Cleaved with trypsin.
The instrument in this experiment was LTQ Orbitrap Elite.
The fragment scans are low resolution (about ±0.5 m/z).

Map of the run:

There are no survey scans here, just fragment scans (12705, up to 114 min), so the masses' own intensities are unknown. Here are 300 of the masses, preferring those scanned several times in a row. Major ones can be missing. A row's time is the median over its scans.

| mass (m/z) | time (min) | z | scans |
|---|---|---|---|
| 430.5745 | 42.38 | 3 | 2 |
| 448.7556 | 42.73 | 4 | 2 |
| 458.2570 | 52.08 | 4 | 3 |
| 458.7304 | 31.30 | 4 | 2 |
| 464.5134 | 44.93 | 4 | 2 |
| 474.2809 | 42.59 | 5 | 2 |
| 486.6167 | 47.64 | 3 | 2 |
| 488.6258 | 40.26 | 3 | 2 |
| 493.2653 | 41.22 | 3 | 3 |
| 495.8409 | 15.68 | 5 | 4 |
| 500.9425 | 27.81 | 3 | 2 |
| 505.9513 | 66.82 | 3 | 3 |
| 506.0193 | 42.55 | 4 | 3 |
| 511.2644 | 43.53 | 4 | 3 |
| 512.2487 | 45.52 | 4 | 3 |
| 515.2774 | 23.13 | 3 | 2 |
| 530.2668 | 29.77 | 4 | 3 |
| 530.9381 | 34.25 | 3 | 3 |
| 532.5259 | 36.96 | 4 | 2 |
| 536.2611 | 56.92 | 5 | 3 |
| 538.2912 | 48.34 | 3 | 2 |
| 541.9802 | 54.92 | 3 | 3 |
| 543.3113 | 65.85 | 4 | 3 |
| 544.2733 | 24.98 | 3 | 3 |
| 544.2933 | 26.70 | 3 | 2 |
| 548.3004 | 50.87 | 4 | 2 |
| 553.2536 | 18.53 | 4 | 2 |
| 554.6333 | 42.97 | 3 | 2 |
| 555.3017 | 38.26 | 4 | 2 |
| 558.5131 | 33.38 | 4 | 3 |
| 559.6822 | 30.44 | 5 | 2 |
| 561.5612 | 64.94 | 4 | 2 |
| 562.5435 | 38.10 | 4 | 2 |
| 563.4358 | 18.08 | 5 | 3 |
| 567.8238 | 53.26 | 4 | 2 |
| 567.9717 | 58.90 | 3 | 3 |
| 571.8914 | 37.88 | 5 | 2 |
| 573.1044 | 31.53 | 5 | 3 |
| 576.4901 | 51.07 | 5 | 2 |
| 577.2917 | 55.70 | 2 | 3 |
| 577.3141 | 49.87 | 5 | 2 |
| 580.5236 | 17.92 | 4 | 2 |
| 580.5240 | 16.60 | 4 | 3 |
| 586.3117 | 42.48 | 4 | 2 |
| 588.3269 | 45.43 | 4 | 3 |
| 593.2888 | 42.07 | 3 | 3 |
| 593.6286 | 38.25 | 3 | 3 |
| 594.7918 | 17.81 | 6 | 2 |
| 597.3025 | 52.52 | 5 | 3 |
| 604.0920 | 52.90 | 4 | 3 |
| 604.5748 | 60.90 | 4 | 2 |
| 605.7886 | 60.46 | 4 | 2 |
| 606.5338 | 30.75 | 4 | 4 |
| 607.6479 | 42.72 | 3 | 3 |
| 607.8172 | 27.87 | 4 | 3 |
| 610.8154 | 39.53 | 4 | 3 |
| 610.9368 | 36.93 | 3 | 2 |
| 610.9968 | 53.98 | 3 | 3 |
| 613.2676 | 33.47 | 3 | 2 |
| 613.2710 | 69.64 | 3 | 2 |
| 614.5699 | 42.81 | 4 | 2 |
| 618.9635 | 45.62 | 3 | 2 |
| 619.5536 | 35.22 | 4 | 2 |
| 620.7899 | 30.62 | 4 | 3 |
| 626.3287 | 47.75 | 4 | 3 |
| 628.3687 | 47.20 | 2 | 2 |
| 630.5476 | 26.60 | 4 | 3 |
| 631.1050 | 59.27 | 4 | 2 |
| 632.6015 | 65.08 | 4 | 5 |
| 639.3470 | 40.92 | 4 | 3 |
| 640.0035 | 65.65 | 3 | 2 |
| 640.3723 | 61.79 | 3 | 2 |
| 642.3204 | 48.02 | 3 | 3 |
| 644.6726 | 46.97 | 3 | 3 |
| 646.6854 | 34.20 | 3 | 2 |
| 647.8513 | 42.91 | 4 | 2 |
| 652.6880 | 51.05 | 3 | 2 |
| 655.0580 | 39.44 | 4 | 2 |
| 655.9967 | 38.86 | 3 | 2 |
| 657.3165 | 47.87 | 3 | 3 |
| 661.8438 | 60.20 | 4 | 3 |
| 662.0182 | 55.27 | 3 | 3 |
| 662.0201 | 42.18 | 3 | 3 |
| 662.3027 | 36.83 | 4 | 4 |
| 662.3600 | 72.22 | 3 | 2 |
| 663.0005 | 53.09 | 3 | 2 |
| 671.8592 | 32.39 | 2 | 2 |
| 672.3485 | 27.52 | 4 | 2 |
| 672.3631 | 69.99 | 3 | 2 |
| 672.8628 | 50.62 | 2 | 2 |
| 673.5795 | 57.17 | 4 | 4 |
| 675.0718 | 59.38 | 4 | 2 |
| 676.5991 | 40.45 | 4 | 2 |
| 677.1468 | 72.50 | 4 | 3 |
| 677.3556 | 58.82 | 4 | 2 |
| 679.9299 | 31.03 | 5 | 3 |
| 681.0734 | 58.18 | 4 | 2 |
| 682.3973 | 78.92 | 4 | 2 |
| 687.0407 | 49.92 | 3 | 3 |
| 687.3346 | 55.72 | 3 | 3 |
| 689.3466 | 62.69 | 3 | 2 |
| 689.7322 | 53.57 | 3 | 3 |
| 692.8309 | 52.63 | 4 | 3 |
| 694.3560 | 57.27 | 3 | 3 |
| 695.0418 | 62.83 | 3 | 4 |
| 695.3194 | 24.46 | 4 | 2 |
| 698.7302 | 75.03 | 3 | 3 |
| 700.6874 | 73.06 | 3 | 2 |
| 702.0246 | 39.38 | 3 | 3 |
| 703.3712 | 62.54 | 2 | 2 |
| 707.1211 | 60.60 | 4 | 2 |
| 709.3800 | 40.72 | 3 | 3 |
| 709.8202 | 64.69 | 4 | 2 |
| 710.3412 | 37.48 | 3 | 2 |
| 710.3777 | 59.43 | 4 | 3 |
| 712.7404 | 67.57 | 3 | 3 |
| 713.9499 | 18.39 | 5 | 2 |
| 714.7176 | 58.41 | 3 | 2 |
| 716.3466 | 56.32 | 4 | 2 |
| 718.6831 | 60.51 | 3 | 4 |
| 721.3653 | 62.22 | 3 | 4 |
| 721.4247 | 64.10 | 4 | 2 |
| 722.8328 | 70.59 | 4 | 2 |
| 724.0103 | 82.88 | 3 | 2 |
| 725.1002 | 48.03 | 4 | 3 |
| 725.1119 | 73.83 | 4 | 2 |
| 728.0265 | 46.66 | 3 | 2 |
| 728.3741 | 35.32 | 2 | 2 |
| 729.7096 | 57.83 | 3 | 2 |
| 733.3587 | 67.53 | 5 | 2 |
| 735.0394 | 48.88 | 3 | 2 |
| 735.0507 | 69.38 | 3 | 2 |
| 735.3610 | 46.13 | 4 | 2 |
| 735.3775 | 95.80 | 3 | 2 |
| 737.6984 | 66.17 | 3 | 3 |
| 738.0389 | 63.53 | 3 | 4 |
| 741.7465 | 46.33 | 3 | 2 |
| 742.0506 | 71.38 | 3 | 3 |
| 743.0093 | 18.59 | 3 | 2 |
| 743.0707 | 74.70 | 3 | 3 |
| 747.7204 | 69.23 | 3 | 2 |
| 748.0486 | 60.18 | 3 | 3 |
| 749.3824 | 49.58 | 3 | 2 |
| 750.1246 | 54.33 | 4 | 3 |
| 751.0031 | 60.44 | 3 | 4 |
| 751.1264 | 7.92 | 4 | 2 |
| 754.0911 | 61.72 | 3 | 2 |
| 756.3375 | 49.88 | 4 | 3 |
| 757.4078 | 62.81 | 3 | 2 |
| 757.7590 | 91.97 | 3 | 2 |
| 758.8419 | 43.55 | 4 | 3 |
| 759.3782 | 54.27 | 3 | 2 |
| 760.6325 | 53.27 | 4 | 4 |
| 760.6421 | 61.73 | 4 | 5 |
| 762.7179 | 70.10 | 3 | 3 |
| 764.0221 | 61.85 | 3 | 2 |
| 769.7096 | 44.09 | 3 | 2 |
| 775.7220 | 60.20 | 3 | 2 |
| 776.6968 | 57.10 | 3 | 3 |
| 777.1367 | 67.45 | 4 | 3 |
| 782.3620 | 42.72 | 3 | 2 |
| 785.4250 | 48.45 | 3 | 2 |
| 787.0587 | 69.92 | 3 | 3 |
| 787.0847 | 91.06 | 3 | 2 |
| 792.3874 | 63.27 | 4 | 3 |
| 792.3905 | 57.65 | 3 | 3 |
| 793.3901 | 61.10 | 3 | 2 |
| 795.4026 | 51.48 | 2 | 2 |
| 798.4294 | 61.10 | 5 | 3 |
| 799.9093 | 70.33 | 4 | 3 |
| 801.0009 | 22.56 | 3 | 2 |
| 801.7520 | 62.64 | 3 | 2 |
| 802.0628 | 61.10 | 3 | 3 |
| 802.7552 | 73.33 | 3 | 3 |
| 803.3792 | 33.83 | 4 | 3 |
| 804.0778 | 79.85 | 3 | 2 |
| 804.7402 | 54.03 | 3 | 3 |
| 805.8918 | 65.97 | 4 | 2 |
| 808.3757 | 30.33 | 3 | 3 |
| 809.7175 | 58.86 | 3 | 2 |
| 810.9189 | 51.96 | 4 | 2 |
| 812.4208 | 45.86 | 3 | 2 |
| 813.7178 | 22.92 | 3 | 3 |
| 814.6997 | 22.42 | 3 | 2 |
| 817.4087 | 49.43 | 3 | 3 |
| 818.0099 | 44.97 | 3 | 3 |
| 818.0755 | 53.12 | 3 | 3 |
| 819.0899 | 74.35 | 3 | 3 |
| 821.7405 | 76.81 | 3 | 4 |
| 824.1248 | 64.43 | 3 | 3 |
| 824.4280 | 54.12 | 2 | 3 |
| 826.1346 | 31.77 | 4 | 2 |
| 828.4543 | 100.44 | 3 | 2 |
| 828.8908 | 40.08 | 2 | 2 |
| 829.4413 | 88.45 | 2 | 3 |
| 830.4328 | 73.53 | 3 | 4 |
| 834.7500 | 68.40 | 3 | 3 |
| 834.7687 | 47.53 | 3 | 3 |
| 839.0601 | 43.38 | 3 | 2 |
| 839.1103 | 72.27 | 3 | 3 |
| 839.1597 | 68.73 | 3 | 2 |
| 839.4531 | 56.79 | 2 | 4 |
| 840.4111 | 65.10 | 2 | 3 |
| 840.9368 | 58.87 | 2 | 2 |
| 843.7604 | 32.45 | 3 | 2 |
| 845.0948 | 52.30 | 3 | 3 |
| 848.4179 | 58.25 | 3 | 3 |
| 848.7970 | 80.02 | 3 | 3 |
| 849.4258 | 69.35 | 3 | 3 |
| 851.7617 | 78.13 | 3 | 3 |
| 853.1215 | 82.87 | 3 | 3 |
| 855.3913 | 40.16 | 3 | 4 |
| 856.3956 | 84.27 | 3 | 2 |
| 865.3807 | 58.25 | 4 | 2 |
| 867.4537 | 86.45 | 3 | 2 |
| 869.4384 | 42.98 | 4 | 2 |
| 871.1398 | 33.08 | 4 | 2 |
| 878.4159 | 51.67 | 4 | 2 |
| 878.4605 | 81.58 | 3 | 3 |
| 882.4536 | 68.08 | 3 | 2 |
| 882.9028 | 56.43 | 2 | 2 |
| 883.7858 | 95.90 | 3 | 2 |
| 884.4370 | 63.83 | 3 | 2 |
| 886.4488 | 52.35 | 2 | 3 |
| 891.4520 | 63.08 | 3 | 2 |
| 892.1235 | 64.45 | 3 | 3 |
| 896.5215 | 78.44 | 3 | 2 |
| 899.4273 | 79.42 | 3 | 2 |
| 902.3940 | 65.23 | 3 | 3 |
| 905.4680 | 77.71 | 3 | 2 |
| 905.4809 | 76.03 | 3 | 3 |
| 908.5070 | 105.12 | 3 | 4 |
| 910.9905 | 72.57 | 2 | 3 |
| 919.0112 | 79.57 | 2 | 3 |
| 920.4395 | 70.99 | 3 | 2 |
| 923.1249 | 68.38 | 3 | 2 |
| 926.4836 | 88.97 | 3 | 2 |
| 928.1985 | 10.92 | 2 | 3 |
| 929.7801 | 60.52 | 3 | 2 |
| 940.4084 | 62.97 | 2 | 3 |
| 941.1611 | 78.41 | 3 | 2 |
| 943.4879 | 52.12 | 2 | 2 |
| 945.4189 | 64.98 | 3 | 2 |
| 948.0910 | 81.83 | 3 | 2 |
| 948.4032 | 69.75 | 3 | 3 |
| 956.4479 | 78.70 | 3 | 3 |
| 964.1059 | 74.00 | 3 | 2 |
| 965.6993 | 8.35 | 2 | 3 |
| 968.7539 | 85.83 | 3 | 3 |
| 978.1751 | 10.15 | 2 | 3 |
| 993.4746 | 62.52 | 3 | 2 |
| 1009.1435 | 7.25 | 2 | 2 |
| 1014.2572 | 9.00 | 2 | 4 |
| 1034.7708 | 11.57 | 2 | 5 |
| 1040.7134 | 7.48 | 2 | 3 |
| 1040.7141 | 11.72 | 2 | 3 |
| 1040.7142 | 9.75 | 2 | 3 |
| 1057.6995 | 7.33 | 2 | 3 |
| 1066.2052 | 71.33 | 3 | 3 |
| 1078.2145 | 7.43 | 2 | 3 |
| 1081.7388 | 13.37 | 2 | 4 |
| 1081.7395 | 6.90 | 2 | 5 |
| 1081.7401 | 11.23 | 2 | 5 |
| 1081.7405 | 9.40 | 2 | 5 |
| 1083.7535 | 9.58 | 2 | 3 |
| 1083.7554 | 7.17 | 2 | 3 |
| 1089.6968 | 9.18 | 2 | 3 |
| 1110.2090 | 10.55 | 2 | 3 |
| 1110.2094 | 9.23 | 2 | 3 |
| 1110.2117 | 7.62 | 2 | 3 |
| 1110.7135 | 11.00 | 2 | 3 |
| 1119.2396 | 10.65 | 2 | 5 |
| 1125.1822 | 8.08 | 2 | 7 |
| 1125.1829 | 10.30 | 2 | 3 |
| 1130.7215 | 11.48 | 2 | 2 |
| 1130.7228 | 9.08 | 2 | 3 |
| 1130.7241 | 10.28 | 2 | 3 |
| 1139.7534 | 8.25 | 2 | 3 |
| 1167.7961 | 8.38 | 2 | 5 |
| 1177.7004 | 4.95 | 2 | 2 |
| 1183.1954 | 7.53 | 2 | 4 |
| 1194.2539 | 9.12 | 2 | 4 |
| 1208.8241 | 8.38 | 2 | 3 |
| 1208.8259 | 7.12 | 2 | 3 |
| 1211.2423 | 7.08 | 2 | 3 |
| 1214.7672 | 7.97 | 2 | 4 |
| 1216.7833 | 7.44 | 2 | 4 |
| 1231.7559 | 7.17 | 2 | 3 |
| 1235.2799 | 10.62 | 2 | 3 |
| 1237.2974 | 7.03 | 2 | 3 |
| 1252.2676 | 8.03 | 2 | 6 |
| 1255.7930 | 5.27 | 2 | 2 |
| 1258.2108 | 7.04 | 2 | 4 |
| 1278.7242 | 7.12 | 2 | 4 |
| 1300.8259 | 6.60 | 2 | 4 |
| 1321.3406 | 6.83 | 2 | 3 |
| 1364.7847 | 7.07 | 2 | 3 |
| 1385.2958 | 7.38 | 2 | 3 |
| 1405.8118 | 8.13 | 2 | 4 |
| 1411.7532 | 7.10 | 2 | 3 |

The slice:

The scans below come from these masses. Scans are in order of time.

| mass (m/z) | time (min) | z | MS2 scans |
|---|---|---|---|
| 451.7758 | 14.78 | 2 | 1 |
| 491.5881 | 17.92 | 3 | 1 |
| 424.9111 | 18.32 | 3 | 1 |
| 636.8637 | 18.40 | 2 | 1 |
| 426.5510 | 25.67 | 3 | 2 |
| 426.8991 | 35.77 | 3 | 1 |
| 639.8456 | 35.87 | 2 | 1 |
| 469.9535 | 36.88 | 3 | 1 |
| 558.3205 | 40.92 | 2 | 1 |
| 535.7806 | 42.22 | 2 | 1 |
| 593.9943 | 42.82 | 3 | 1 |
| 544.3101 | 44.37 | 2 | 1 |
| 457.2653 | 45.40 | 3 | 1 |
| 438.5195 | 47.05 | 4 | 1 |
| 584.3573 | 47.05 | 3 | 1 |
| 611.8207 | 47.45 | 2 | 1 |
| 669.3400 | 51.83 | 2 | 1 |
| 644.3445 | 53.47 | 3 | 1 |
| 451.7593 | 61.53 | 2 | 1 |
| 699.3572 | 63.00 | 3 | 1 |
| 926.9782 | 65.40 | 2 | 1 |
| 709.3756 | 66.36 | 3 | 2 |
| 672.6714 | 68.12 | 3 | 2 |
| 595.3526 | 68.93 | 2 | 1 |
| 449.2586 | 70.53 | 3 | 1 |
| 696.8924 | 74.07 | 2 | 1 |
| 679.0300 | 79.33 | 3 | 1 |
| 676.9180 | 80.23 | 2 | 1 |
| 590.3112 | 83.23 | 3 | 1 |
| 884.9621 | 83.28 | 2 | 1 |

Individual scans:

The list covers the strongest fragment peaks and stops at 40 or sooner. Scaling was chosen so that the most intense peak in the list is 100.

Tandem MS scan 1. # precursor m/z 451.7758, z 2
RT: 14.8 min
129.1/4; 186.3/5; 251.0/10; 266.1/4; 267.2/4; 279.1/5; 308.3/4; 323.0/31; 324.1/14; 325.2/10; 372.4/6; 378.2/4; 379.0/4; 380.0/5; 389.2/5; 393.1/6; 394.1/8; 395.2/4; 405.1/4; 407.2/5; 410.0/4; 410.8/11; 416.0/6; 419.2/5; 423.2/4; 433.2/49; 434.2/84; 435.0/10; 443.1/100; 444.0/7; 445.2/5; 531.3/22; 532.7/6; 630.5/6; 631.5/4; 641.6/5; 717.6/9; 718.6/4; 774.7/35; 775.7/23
Fragment matches: 443.1 is prec-H2O^2+, 774.7 is y8, 775.7 is y8 isotope, 531.3 is y5, 717.6 is y7, 372.4 is b4, 630.5 is y6, 641.6 is b7, 186.3 is b2, 718.6 is y7 isotope
Possible sequences:
#1 KGSVGIVSR [95%]

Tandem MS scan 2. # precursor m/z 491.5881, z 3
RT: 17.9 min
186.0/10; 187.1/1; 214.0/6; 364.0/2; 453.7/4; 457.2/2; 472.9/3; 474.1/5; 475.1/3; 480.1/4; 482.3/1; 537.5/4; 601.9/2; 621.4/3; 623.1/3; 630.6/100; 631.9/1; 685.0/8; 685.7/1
Fragment matches: 630.6 is y12^2+, 186.0 is a2, 214.0 is b2, 537.5 is y10^2+, 453.7 is y13^3+, 621.4 is y12-H2O^2+
Possible sequences:
#1 NVGEATGNNELRAK [60%]

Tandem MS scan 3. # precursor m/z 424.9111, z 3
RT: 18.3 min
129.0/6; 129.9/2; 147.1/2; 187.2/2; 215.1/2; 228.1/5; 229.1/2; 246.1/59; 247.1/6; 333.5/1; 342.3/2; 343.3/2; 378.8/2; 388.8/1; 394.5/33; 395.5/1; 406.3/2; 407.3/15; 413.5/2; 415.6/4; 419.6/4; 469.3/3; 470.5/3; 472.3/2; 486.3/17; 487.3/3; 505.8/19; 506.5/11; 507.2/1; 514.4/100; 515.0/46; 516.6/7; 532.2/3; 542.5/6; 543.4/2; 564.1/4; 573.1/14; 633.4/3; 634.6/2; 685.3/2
Fragment matches: 514.4 is b10^2+, 246.1 is y2, 394.5 is y8^2+, 486.3 is b4, 407.3 is b8^2+, 573.1 is y11^2+, 129.0 is y1-H2O, 228.1 is y2-H2O, 487.3 is b4 isotope, 147.1 is y1, 685.3 is b7
Possible sequences:
#1 KLEDAGAKVDVK [99%]

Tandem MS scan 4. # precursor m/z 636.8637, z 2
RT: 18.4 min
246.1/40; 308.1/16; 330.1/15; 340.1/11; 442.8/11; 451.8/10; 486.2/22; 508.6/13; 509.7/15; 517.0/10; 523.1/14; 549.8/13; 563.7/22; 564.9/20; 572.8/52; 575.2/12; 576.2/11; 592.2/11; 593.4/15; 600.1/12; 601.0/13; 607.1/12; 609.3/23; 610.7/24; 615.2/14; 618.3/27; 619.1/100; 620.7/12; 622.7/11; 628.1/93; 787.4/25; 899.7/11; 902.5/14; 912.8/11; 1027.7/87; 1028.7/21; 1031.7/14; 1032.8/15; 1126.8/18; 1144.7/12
The same neutral mass as scan 3, in a different charge state and at about the same time. Recurring here: scan 3's b4, y2 and y11^2+.
Fragment matches: 628.1 is prec-H2O^2+, 1027.7 is b10, 572.8 is y11^2+, 246.1 is y2, 787.4 is y8, 486.2 is b4, 1028.7 is b10 isotope, 1031.7 is y10, 902.5 is y9, 1144.7 is y11, 451.8 is y9^2+
Possible sequences:
#1 KLEDAGAKVDVK [99%]

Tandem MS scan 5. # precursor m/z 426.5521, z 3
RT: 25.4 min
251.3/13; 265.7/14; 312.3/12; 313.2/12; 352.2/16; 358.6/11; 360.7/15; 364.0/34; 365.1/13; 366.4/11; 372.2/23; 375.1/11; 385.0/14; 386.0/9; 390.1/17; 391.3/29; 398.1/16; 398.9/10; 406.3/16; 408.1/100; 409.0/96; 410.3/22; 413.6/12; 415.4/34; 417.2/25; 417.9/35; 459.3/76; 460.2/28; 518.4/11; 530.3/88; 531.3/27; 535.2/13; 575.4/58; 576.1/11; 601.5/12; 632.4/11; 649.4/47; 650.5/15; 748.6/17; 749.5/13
Fragment matches: 530.3 is y4, 459.3 is y3, 575.4 is y10^2+, 649.4 is b6, 460.2 is y3 isotope, 531.3 is y4 isotope, 372.2 is y6^2+, 410.3 is b8^2+, 748.6 is b7, 650.5 is b6 isotope, 535.2 is b5, 312.3 is y2, 375.1 is b7^2+
Possible sequences:
#1 KGAYDNVAFHR [99%]

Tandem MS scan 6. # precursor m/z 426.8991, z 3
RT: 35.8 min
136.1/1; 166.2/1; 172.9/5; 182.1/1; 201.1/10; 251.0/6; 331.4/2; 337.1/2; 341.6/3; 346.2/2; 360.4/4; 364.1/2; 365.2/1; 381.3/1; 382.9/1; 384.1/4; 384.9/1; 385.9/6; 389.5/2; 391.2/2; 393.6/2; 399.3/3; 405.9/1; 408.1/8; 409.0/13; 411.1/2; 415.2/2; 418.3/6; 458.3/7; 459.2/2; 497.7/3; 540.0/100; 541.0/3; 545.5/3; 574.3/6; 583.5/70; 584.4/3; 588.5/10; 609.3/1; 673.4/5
Fragment matches: 540.0 is y8^2+, 583.5 is y9^2+, 201.1 is b2, 408.1 is b7-H2O^2+, 458.3 is y7^2+, 574.3 is y4, 673.4 is y5, 346.2 is b3-H2O, 364.1 is b3
Possible sequences:
#1 ISYEIVQDRR [99%]

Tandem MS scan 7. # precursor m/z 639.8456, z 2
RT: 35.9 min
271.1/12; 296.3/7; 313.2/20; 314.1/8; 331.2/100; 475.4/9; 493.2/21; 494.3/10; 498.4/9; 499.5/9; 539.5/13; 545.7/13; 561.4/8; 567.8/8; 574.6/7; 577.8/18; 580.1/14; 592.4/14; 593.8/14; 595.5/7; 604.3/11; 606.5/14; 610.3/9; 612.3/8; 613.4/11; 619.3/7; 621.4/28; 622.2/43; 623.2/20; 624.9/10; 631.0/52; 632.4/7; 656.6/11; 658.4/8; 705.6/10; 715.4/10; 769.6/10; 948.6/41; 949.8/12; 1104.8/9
Fragment matches: 331.2 is y2, 631.0 is prec-H2O^2+, 948.6 is b8, 493.2 is b4, 313.2 is y2-H2O, 606.5 is b5, 949.8 is b8 isotope, 705.6 is b6, 769.6 is y6-NH3, 1104.8 is b9, 475.4 is b4-H2O
Possible sequences:
#1 ISYEIVQDRR [98%]

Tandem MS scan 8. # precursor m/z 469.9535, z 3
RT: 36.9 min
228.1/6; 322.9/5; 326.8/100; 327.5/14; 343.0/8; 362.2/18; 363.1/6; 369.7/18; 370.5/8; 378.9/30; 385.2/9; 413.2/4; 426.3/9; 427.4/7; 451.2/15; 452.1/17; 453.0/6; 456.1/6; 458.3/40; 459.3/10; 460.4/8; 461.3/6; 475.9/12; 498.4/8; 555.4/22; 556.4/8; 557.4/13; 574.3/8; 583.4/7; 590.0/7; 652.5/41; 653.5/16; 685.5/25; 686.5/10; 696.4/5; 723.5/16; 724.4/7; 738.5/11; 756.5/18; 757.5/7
Fragment matches: 326.8 is y6^2+, 652.5 is y6, 458.3 is b4, 378.9 is b7^2+, 685.5 is b6, 555.4 is y5, 756.5 is b7, 362.2 is y7^2+, 653.5 is y6 isotope, 723.5 is y7, 557.4 is b5, 475.9 is y9^2+, 738.5 is b7-H2O, 686.5 is b6 isotope, 459.3 is b4 isotope, 426.3 is y8^2+, 385.2 is y3, 498.4 is y4, 556.4 is y5 isotope, 757.5 is b7 isotope, 724.4 is y7 isotope, 456.1 is b9^2+
Possible sequences:
#1 SRVDVKAPGIIPR [99%]

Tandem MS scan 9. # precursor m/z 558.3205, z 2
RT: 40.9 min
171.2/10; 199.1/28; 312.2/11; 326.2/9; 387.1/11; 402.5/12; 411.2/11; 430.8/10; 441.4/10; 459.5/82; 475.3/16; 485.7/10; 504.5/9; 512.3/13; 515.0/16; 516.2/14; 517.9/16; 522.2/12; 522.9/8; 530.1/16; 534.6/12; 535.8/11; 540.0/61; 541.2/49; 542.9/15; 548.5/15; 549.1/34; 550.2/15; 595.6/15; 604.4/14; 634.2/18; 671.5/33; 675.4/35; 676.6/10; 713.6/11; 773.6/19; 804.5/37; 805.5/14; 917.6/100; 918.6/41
Fragment matches: 917.6 is y8, 459.5 is y8^2+, 918.6 is y8 isotope, 804.5 is y7, 675.4 is y6, 549.1 is prec-H2O^2+, 199.1 is b2, 475.3 is y4, 604.4 is y5, 805.5 is y7 isotope, 512.3 is b5, 312.2 is b3, 676.6 is y6 isotope, 171.2 is a2, 441.4 is b4
Possible sequences:
#1 VVIEAENLTK [99%]

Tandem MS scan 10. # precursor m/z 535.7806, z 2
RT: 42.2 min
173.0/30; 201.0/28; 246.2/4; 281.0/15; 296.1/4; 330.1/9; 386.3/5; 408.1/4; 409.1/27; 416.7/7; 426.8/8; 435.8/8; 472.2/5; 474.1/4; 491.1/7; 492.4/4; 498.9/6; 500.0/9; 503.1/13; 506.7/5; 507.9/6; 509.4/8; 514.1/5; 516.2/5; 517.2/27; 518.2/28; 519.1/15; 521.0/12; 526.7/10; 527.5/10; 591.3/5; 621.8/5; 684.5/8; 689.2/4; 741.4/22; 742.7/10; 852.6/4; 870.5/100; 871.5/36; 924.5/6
Fragment matches: 870.5 is y7, 871.5 is y7 isotope, 173.0 is a2, 201.0 is b2, 741.4 is y6, 526.7 is prec-H2O^2+, 330.1 is b3, 426.8 is y7-H2O^2+, 435.8 is y7^2+, 684.5 is y5, 924.5 is b8, 516.2 is b5-H2O, 852.6 is y7-H2O, 246.2 is y2
Possible sequences:
#1 TVEGFYQVK [99%]

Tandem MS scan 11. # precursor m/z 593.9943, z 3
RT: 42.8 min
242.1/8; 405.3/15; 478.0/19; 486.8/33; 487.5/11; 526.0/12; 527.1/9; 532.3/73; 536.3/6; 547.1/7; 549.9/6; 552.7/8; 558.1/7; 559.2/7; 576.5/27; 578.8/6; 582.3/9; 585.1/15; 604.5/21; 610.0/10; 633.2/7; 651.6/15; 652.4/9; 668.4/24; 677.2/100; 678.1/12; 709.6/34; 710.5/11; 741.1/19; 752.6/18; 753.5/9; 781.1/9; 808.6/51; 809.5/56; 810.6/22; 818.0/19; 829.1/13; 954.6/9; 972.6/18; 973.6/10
Fragment matches: 677.2 is y13^2+, 532.3 is y15^3+, 809.5 is y8, 808.6 is b8, 709.6 is b7, 576.5 is y5-H2O, 810.6 is y8 isotope, 741.1 is y14^2+, 972.6 is y9, 752.6 is y7, 585.1 is b12-H2O^2+, 651.6 is y6, 710.5 is b7 isotope, 973.6 is y9 isotope, 753.5 is y7 isotope, 954.6 is y9-H2O or b9-NH3, 536.3 is y10^2+
Possible sequences:
#1 ADIKPALVYGTGGKFDK [90%]

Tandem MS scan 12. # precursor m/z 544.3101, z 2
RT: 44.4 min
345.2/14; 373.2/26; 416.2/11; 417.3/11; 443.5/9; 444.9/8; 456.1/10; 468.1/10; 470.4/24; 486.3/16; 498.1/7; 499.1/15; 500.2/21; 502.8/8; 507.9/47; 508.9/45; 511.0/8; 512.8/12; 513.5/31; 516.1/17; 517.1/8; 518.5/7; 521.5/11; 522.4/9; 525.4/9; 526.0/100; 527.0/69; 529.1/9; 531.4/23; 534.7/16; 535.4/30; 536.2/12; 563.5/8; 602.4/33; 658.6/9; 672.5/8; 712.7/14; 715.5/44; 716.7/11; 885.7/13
Fragment matches: 715.5 is y7, 602.4 is y6, 535.4 is prec-H2O^2+, 373.2 is b4, 531.4 is y5, 486.3 is b5, 345.2 is a4, 885.7 is y9, 716.7 is y7 isotope, 416.2 is y4, 443.5 is y9^2+, 672.5 is b7
Possible sequences:
#1 TTGILADGAIR [99%]

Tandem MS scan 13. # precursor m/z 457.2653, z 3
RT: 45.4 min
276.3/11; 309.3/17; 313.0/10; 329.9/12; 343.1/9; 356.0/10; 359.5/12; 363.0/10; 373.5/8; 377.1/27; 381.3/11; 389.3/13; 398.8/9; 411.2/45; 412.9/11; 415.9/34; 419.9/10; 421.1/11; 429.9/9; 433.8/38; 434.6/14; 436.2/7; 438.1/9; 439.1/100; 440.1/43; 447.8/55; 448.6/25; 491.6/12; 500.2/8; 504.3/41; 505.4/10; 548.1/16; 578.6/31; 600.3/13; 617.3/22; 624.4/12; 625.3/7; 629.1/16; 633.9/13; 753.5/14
Fragment matches: 504.3 is y4, 433.8 is b8^2+, 578.6 is y10^2+, 377.1 is b7^2+, 617.3 is y5, 309.3 is y5^2+, 629.1 is y11^2+, 548.1 is b10^2+, 753.5 is b7, 389.3 is y3, 600.3 is y5-NH3, 624.4 is b6, 276.3 is y2, 505.4 is y4 isotope, 419.9 is y11^3+, 313.0 is b6^2+, 500.2 is y9^2+, 373.5 is y6^2+
Possible sequences:
#1 ITRPGVELDLTR [99%]

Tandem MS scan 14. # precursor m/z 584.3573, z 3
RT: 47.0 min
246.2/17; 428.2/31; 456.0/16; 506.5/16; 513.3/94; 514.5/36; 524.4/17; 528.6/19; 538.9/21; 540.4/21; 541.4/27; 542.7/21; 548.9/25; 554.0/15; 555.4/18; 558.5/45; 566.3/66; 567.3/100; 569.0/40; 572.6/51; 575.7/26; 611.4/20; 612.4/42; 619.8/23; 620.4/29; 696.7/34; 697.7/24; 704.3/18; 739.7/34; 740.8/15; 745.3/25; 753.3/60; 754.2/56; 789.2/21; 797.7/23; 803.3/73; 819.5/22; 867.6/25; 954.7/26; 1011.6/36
Fragment matches: 513.3 is y5, 803.3 is b16^2+, 753.3 is b15^2+ or b7, 612.4 is y6, 1011.6 is b10, 696.7 is b6 or b14^2+, 954.7 is b9, 867.6 is b8, 797.7 is y8, 619.8 is b12^2+, 819.5 is y16^2+, 528.6 is y11^2+, 555.4 is a5, 246.2 is y2, 506.5 is b10^2+
Possible sequences:
#1 IALRELGNSGKVPGIVK [99%]

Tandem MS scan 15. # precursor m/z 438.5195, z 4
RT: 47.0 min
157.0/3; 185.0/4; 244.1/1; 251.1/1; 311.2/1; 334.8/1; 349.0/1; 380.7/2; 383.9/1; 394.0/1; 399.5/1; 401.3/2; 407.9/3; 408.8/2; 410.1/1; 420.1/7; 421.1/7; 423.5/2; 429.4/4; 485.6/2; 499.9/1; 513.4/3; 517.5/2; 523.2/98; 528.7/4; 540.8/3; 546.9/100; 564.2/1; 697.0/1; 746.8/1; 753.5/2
Fragment matches: 546.9 is y16^3+, 523.2 is y15^3+, 185.0 is b2, 528.7 is y11^2+, 513.4 is y5, 485.6 is y14^3+
Possible sequences:
#1 IALRELGNSGKVPGIVK [98%]

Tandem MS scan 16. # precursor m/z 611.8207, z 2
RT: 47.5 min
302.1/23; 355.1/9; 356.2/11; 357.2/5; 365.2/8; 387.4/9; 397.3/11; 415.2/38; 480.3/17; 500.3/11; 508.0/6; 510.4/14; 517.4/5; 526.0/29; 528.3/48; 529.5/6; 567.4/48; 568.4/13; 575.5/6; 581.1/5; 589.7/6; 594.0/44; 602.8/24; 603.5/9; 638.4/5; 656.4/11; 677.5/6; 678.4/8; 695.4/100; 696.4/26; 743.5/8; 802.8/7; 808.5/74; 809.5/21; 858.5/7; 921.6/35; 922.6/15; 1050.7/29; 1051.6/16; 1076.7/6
Fragment matches: 695.4 is y6, 808.5 is y7, 567.4 is y5, 528.3 is b5, 415.2 is b4, 921.6 is y8, 1050.7 is y9, 526.0 is y9^2+, 696.4 is y6 isotope, 602.8 is prec-H2O^2+, 302.1 is b3, 809.5 is y7 isotope, 480.3 is y4, 1051.6 is y9 isotope, 922.6 is y8 isotope, 510.4 is b5-H2O, 568.4 is y5 isotope, 656.4 is b6, 397.3 is b4-H2O, 500.3 is a5, 678.4 is y6-NH3, 365.2 is y3, 743.5 is b7, 858.5 is b8, 677.5 is y6-H2O, 529.5 is b5 isotope, 1076.7 is b10, 638.4 is b6-H2O
Possible sequences:
#1 TAELIQSDFAK [99%]

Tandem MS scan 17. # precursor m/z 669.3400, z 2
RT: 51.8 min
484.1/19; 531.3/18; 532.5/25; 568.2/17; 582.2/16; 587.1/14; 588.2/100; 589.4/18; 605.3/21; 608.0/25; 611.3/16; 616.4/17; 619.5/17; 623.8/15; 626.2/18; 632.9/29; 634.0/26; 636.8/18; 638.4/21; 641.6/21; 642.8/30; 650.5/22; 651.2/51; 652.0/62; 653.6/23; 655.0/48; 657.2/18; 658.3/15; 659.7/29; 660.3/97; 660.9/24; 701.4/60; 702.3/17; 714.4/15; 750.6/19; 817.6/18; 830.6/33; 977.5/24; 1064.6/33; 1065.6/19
Fragment matches: 588.2 is y5, 660.3 is prec-H2O^2+, 701.4 is y6, 1064.6 is y9, 830.6 is y7, 977.5 is y8, 1065.6 is y9 isotope, 750.6 is b7, 589.4 is y5 isotope, 531.3 is y4, 702.3 is y6 isotope, 619.5 is b6-H2O
Possible sequences:
#1 SSVSFEIGEQVR [99%]

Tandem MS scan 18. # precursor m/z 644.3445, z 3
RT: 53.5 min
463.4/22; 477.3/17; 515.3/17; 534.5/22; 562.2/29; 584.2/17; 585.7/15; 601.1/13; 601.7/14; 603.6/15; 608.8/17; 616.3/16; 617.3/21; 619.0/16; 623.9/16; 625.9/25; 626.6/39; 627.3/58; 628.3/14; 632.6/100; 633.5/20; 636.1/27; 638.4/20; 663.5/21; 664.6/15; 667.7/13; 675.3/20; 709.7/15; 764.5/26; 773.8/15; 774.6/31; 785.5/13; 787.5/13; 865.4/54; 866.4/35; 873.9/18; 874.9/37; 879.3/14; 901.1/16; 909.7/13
Fragment matches: 865.4 is y7, 866.4 is y7 isotope, 562.2 is y4, 764.5 is y6, 663.5 is y5, 873.9 is y16^2+, 477.3 is b10^2+, 879.3 is b17^2+, 909.7 is y17^2+
Possible sequences:
#1 IAAGNGVRDVLTTTC[Carbamidomethyl]NLR [99%]

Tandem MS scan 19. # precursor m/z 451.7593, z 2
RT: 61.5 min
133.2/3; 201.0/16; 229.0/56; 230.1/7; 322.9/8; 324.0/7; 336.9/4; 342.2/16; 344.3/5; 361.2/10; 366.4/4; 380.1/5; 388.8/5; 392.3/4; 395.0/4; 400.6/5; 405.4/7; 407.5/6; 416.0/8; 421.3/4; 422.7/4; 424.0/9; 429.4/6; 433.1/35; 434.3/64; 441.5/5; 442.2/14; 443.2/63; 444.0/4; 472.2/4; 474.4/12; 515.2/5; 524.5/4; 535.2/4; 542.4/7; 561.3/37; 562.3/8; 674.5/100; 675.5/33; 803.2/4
Fragment matches: 674.5 is y5, 443.2 is prec-H2O^2+, 229.0 is b2, 561.3 is y4, 675.5 is y5 isotope, 201.0 is a2, 342.2 is b3, 474.4 is y3, 361.2 is y2, 562.3 is y4 isotope, 542.4 is b5, 429.4 is b4, 344.3 is y2-NH3, 524.5 is b5-H2O
Possible sequences:
#1 VEISLWR [99%]

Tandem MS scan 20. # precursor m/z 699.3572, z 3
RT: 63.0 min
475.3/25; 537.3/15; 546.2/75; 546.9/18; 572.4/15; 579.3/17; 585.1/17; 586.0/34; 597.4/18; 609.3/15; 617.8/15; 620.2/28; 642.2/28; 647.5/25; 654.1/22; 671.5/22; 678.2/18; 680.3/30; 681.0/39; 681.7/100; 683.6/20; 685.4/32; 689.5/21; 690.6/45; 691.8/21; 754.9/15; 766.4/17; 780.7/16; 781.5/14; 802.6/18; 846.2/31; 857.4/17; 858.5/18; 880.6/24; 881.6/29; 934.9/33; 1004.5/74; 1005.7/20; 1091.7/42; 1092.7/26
Fragment matches: 681.7 is y5, 546.2 is y9^2+, 1004.5 is b9 or y17^2+, 1091.7 is y9, 846.2 is b15^2+, 881.6 is y7, 620.2 is y10^2+, 1092.7 is y9 isotope, 857.4 is b8, 780.7 is y6
Possible sequences:
#1 SPKPGQDFFPLTVNYQEK isolated at M+1 [90%]

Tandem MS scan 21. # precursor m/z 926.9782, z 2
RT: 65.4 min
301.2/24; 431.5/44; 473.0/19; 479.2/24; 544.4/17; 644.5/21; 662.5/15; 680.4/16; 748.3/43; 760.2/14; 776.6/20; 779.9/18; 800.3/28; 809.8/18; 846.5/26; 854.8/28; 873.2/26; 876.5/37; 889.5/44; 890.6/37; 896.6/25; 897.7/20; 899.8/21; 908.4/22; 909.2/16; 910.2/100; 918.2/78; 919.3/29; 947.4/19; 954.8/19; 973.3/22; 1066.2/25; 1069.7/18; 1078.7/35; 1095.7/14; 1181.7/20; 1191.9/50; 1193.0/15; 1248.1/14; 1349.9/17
Fragment matches: 918.2 is prec-H2O^2+, 1191.9 is y11, 431.5 is y4, 889.5 is y8, 748.3 is y14^2+, 846.5 is b9-NH3, 301.2 is y3-NH3, 644.5 is b7-H2O, 776.6 is b8, 947.4 is b10-NH3, 544.4 is y5, 1193.0 is y11 isotope, 662.5 is b7
Possible sequences:
#1 GATEFGVNSTPTFIINGK [90%]

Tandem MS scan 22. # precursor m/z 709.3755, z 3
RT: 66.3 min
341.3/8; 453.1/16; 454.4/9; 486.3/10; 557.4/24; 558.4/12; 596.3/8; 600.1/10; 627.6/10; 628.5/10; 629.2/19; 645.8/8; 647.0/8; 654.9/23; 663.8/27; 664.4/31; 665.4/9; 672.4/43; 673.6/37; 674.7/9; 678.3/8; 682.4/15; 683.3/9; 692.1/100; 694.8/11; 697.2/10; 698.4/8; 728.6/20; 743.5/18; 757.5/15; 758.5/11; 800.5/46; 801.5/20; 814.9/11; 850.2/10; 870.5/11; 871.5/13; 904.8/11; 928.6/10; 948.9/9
Fragment matches: 800.5 is y8, 672.4 is y6, 557.4 is y5, 801.5 is y8 isotope, 629.2 is y14^2+, 743.5 is y7, 757.5 is b7, 871.5 is y9, 870.5 is b8, 928.6 is y10, 628.5 is b6, 600.1 is b12^2+, 454.4 is b4, 341.3 is b3
Possible sequences:
#1 LVQLSSELTGGLGAGADPEVGR [99%]

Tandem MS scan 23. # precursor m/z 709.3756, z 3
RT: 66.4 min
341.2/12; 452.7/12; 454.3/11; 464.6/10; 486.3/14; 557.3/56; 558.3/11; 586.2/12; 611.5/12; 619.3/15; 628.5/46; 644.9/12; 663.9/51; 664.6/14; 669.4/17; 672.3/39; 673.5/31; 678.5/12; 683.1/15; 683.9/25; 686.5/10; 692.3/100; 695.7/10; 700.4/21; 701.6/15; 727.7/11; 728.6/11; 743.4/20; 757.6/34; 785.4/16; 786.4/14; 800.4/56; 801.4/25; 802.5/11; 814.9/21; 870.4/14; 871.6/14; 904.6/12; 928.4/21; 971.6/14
The same precursor as scan 22 and at about the same time. Recurring here: scan 22's b4, b7, b8, y5, y6, y7, y8 and y10.
Fragment matches: 692.3 is b15^2+, 800.4 is y8, 557.3 is y5, 663.9 is b14^2+, 628.5 is b6 or b13^2+, 672.3 is y6, 757.6 is b7, 801.4 is y8 isotope, 928.4 is y10, 743.4 is y7, 785.4 is b17^2+, 870.4 is b8, 971.6 is b9, 341.2 is b3, 454.3 is b4, 558.3 is y5 isotope
Possible sequences:
#1 LVQLSSELTGGLGAGADPEVGR [99%]

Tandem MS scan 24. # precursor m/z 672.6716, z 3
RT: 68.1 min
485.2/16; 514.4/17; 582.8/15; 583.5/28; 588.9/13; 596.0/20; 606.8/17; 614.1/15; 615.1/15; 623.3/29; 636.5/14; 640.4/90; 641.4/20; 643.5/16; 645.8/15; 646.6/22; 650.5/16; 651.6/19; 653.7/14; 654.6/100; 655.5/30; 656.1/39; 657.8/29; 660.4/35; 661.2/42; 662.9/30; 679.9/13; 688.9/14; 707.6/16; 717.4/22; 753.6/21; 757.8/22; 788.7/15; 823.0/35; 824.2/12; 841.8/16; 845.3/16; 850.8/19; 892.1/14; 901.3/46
Fragment matches: 640.4 is y5, 901.3 is y15^2+, 583.5 is y4, 717.4 is b6 or b13^2+, 757.8 is y13^2+, 753.6 is y6, 641.4 is y5 isotope, 850.8 is y14^2+, 606.8 is y10^2+, 650.5 is y11^2+, 688.9 is b12^2+, 588.9 is b10^2+
Possible sequences:
#1 NTTWTISRDTSLGFNFR [99%]

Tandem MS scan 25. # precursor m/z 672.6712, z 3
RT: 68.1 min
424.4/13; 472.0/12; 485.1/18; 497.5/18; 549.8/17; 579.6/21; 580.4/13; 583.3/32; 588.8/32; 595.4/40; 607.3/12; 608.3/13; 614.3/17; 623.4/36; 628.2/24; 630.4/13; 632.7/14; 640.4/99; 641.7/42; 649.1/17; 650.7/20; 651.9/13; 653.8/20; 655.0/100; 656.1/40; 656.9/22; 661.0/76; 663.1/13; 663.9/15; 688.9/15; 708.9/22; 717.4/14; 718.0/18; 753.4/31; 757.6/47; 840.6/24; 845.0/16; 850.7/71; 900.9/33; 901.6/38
Same precursor as scan 24 and at about the same time. Recurring here: that scan's b12^2+, y4, y5, y6, y11^2+, y13^2+, y14^2+ and y15^2+.
Fragment matches: 640.4 is y5, 850.7 is y14^2+, 757.6 is y13^2+, 900.9 is y15^2+, 583.3 is y4, 588.8 is b10^2+, 753.4 is y6, 840.6 is y7, 650.7 is y11^2+, 688.9 is b12^2+, 632.7 is b11^2+, 717.4 is b6 or b13^2+
Possible sequences:
#1 NTTWTISRDTSLGFNFR [99%]

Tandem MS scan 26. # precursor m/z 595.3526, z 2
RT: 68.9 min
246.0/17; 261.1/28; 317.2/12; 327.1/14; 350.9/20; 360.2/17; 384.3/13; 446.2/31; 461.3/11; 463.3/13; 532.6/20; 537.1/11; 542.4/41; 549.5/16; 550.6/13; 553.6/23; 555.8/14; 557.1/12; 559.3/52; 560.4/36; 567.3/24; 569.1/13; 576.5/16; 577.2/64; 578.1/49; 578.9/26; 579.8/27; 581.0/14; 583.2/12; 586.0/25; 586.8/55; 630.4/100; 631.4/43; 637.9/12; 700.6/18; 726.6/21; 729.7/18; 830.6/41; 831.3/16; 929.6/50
Fragment matches: 630.4 is y6, 586.8 is prec-H2O^2+, 559.3 is y5, 929.6 is y9, 830.6 is y8, 542.4 is b5-H2O or y5-NH3, 446.2 is y4, 261.1 is b2, 726.6 is b7-H2O, 729.7 is y7, 360.2 is b3, 246.0 is y2, 317.2 is y3, 461.3 is b4
Possible sequences:
#1 FLVTVALEAAR [99%]

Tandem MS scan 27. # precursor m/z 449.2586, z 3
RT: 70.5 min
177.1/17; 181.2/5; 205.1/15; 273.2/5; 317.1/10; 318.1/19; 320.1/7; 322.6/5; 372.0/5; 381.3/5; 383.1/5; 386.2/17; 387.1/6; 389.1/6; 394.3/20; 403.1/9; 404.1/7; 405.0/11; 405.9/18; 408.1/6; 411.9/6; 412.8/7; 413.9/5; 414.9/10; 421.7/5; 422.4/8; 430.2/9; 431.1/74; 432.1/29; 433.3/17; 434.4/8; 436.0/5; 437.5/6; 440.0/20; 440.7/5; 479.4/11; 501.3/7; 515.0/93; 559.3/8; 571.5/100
Fragment matches: 571.5 is y10^2+, 515.0 is y9^2+, 394.3 is b7^2+, 318.1 is b3, 405.9 is y7-H2O^2+, 177.1 is a2, 205.1 is b2, 479.4 is y8^2+, 414.9 is y7^2+, 317.1 is y3, 430.2 is y4, 559.3 is y5, 389.1 is b4
Possible sequences:
#1 GFIAELREIAAR [99%]

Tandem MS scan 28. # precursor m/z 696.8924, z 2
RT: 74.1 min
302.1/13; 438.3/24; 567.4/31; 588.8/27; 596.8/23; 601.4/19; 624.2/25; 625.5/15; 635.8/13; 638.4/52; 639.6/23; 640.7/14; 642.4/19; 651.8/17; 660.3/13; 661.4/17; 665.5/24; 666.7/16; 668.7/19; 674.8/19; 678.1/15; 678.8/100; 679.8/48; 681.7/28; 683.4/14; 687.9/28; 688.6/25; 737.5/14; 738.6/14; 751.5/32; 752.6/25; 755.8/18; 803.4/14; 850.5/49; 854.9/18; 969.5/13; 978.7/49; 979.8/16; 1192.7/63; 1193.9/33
Fragment matches: 1192.7 is y11, 638.4 is y6, 850.5 is y8, 978.7 is y9, 1193.9 is y11 isotope, 751.5 is y7, 567.4 is y5, 687.9 is prec-H2O^2+, 438.3 is y4, 642.4 is b6, 979.8 is y9 isotope, 738.6 is b7-NH3, 737.5 is b7-H2O
Possible sequences:
#1 TVTLQVLAEGFSK [99%]

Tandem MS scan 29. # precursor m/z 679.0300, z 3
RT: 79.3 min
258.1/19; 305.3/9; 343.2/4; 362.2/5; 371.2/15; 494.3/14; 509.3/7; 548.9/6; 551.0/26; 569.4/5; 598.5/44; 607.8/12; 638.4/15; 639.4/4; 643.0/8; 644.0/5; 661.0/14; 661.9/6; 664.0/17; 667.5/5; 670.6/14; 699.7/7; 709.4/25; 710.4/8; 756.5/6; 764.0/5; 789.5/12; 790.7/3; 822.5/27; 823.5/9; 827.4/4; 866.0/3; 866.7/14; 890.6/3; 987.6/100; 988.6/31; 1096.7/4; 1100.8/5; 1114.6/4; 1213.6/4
Fragment matches: 598.5 is b13-H2O^2+, 822.5 is y8, 709.4 is y7, 664.0 is b14^2+, 638.4 is y6, 607.8 is b13^2+, 823.5 is y8 isotope, 305.3 is y3, 710.4 is y7 isotope, 509.3 is y5, 699.7 is b15^2+, 756.5 is b8, 548.9 is b12-H2O^2+, 362.2 is y4, 764.0 is b16^2+, 827.4 is b9, 1213.6 is b13, 639.4 is y6 isotope, 1096.7 is b12-H2O, 343.2 is b4, 1114.6 is b12, 866.0 is b18^2+
Possible sequences:
#1 VSVGQTAIAGETVLAEFGSAK [99%]

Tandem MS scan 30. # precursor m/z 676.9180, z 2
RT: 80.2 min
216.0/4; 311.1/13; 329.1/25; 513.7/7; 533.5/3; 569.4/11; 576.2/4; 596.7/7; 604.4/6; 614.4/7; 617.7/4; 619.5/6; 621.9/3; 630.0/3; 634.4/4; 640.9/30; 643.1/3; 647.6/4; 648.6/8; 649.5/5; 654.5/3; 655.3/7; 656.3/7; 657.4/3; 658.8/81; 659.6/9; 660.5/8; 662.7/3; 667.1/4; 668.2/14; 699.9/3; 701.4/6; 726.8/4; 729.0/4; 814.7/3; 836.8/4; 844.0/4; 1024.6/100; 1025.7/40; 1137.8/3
Fragment matches: 1024.6 is y9, 1025.7 is y9 isotope, 329.1 is b3, 668.2 is prec-H2O^2+, 311.1 is b3-H2O, 569.4 is y10^2+, 614.4 is y5, 701.4 is y6, 634.4 is b6-H2O, 216.0 is b2, 1137.8 is y10
Possible sequences:
#1 NTIPILSNVLLR [99%]

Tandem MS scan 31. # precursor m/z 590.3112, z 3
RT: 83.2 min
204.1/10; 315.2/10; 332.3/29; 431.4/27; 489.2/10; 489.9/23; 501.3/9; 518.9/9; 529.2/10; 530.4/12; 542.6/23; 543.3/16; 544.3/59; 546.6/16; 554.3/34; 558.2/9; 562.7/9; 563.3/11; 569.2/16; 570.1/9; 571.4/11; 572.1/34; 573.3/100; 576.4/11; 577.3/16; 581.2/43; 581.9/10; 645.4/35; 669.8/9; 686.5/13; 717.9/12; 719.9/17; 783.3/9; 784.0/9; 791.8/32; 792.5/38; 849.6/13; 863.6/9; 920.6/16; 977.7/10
Fragment matches: 792.5 is y7, 645.4 is y6, 554.3 is b11-H2O^2+, 791.8 is y15^2+, 332.3 is y3, 431.4 is y4, 542.6 is y10^2+, 920.6 is y9, 686.5 is b7, 849.6 is b8, 530.4 is y5, 204.1 is y2, 489.2 is b10^2+, 315.2 is y3-NH3, 977.7 is b10, 669.8 is b13^2+, 863.6 is y8
Possible sequences:
#1 SVAESIVYGAFDVVQGK [99%]

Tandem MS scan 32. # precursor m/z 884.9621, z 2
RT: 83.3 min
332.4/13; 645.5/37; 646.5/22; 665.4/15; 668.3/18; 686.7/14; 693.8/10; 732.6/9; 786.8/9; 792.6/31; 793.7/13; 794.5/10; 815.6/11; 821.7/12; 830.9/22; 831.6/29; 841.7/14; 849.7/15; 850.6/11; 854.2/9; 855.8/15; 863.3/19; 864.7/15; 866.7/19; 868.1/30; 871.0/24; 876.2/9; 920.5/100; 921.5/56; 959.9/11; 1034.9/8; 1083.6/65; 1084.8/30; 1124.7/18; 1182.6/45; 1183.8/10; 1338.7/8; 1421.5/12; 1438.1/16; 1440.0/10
Same neutral mass as scan 31, in a different charge state and at about the same time. The peaks in common include scan 31's b7, b8, y3, y6, y7 and y9.
Fragment matches: 920.5 is y9, 1083.6 is y10, 921.5 is y9 isotope, 1182.6 is y11, 645.5 is y6, 792.6 is y7, 831.6 is b8-H2O, 668.3 is b7-H2O, 1124.7 is b11, 1438.1 is b14, 849.7 is b8, 686.7 is b7, 841.7 is y16^2+, 332.4 is y3, 793.7 is y7 isotope, 1183.8 is y11 isotope, 876.2 is prec-H2O^2+, 1338.7 is b13
Possible sequences:
#1 SVAESIVYGAFDVVQGK [99%]

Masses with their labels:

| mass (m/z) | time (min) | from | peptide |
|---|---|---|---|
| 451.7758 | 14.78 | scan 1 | KGSVGIVSR |
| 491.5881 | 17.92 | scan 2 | NVGEATGNNELRAK (uncertain) |
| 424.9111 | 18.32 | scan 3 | KLEDAGAKVDVK |
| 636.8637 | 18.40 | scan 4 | KLEDAGAKVDVK |
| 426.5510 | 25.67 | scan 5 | KGAYDNVAFHR |
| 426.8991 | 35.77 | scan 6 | ISYEIVQDRR |
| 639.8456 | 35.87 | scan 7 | ISYEIVQDRR |
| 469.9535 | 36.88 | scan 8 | SRVDVKAPGIIPR |
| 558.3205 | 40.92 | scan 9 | VVIEAENLTK |
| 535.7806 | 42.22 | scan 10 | TVEGFYQVK |
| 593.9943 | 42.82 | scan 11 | ADIKPALVYGTGGKFDK |
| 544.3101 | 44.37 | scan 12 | TTGILADGAIR |
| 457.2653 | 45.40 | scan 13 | ITRPGVELDLTR |
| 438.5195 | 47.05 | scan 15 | IALRELGNSGKVPGIVK |
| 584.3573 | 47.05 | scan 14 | IALRELGNSGKVPGIVK |
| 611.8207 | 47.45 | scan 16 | TAELIQSDFAK |
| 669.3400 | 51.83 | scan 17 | SSVSFEIGEQVR |
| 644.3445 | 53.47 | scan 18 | IAAGNGVRDVLTTTC[Carbamidomethyl]NLR |
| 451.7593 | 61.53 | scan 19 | VEISLWR |
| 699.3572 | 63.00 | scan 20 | SPKPGQDFFPLTVNYQEK isolated at M+1 |
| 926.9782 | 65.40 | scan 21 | GATEFGVNSTPTFIINGK |
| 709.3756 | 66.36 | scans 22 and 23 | LVQLSSELTGGLGAGADPEVGR |
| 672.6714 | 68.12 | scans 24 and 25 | NTTWTISRDTSLGFNFR |
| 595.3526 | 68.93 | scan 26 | FLVTVALEAAR |
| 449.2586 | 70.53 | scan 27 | GFIAELREIAAR |
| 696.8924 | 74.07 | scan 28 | TVTLQVLAEGFSK |
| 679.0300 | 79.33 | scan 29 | VSVGQTAIAGETVLAEFGSAK |
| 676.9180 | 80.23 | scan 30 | NTIPILSNVLLR |
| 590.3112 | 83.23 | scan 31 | SVAESIVYGAFDVVQGK |
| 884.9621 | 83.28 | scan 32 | SVAESIVYGAFDVVQGK |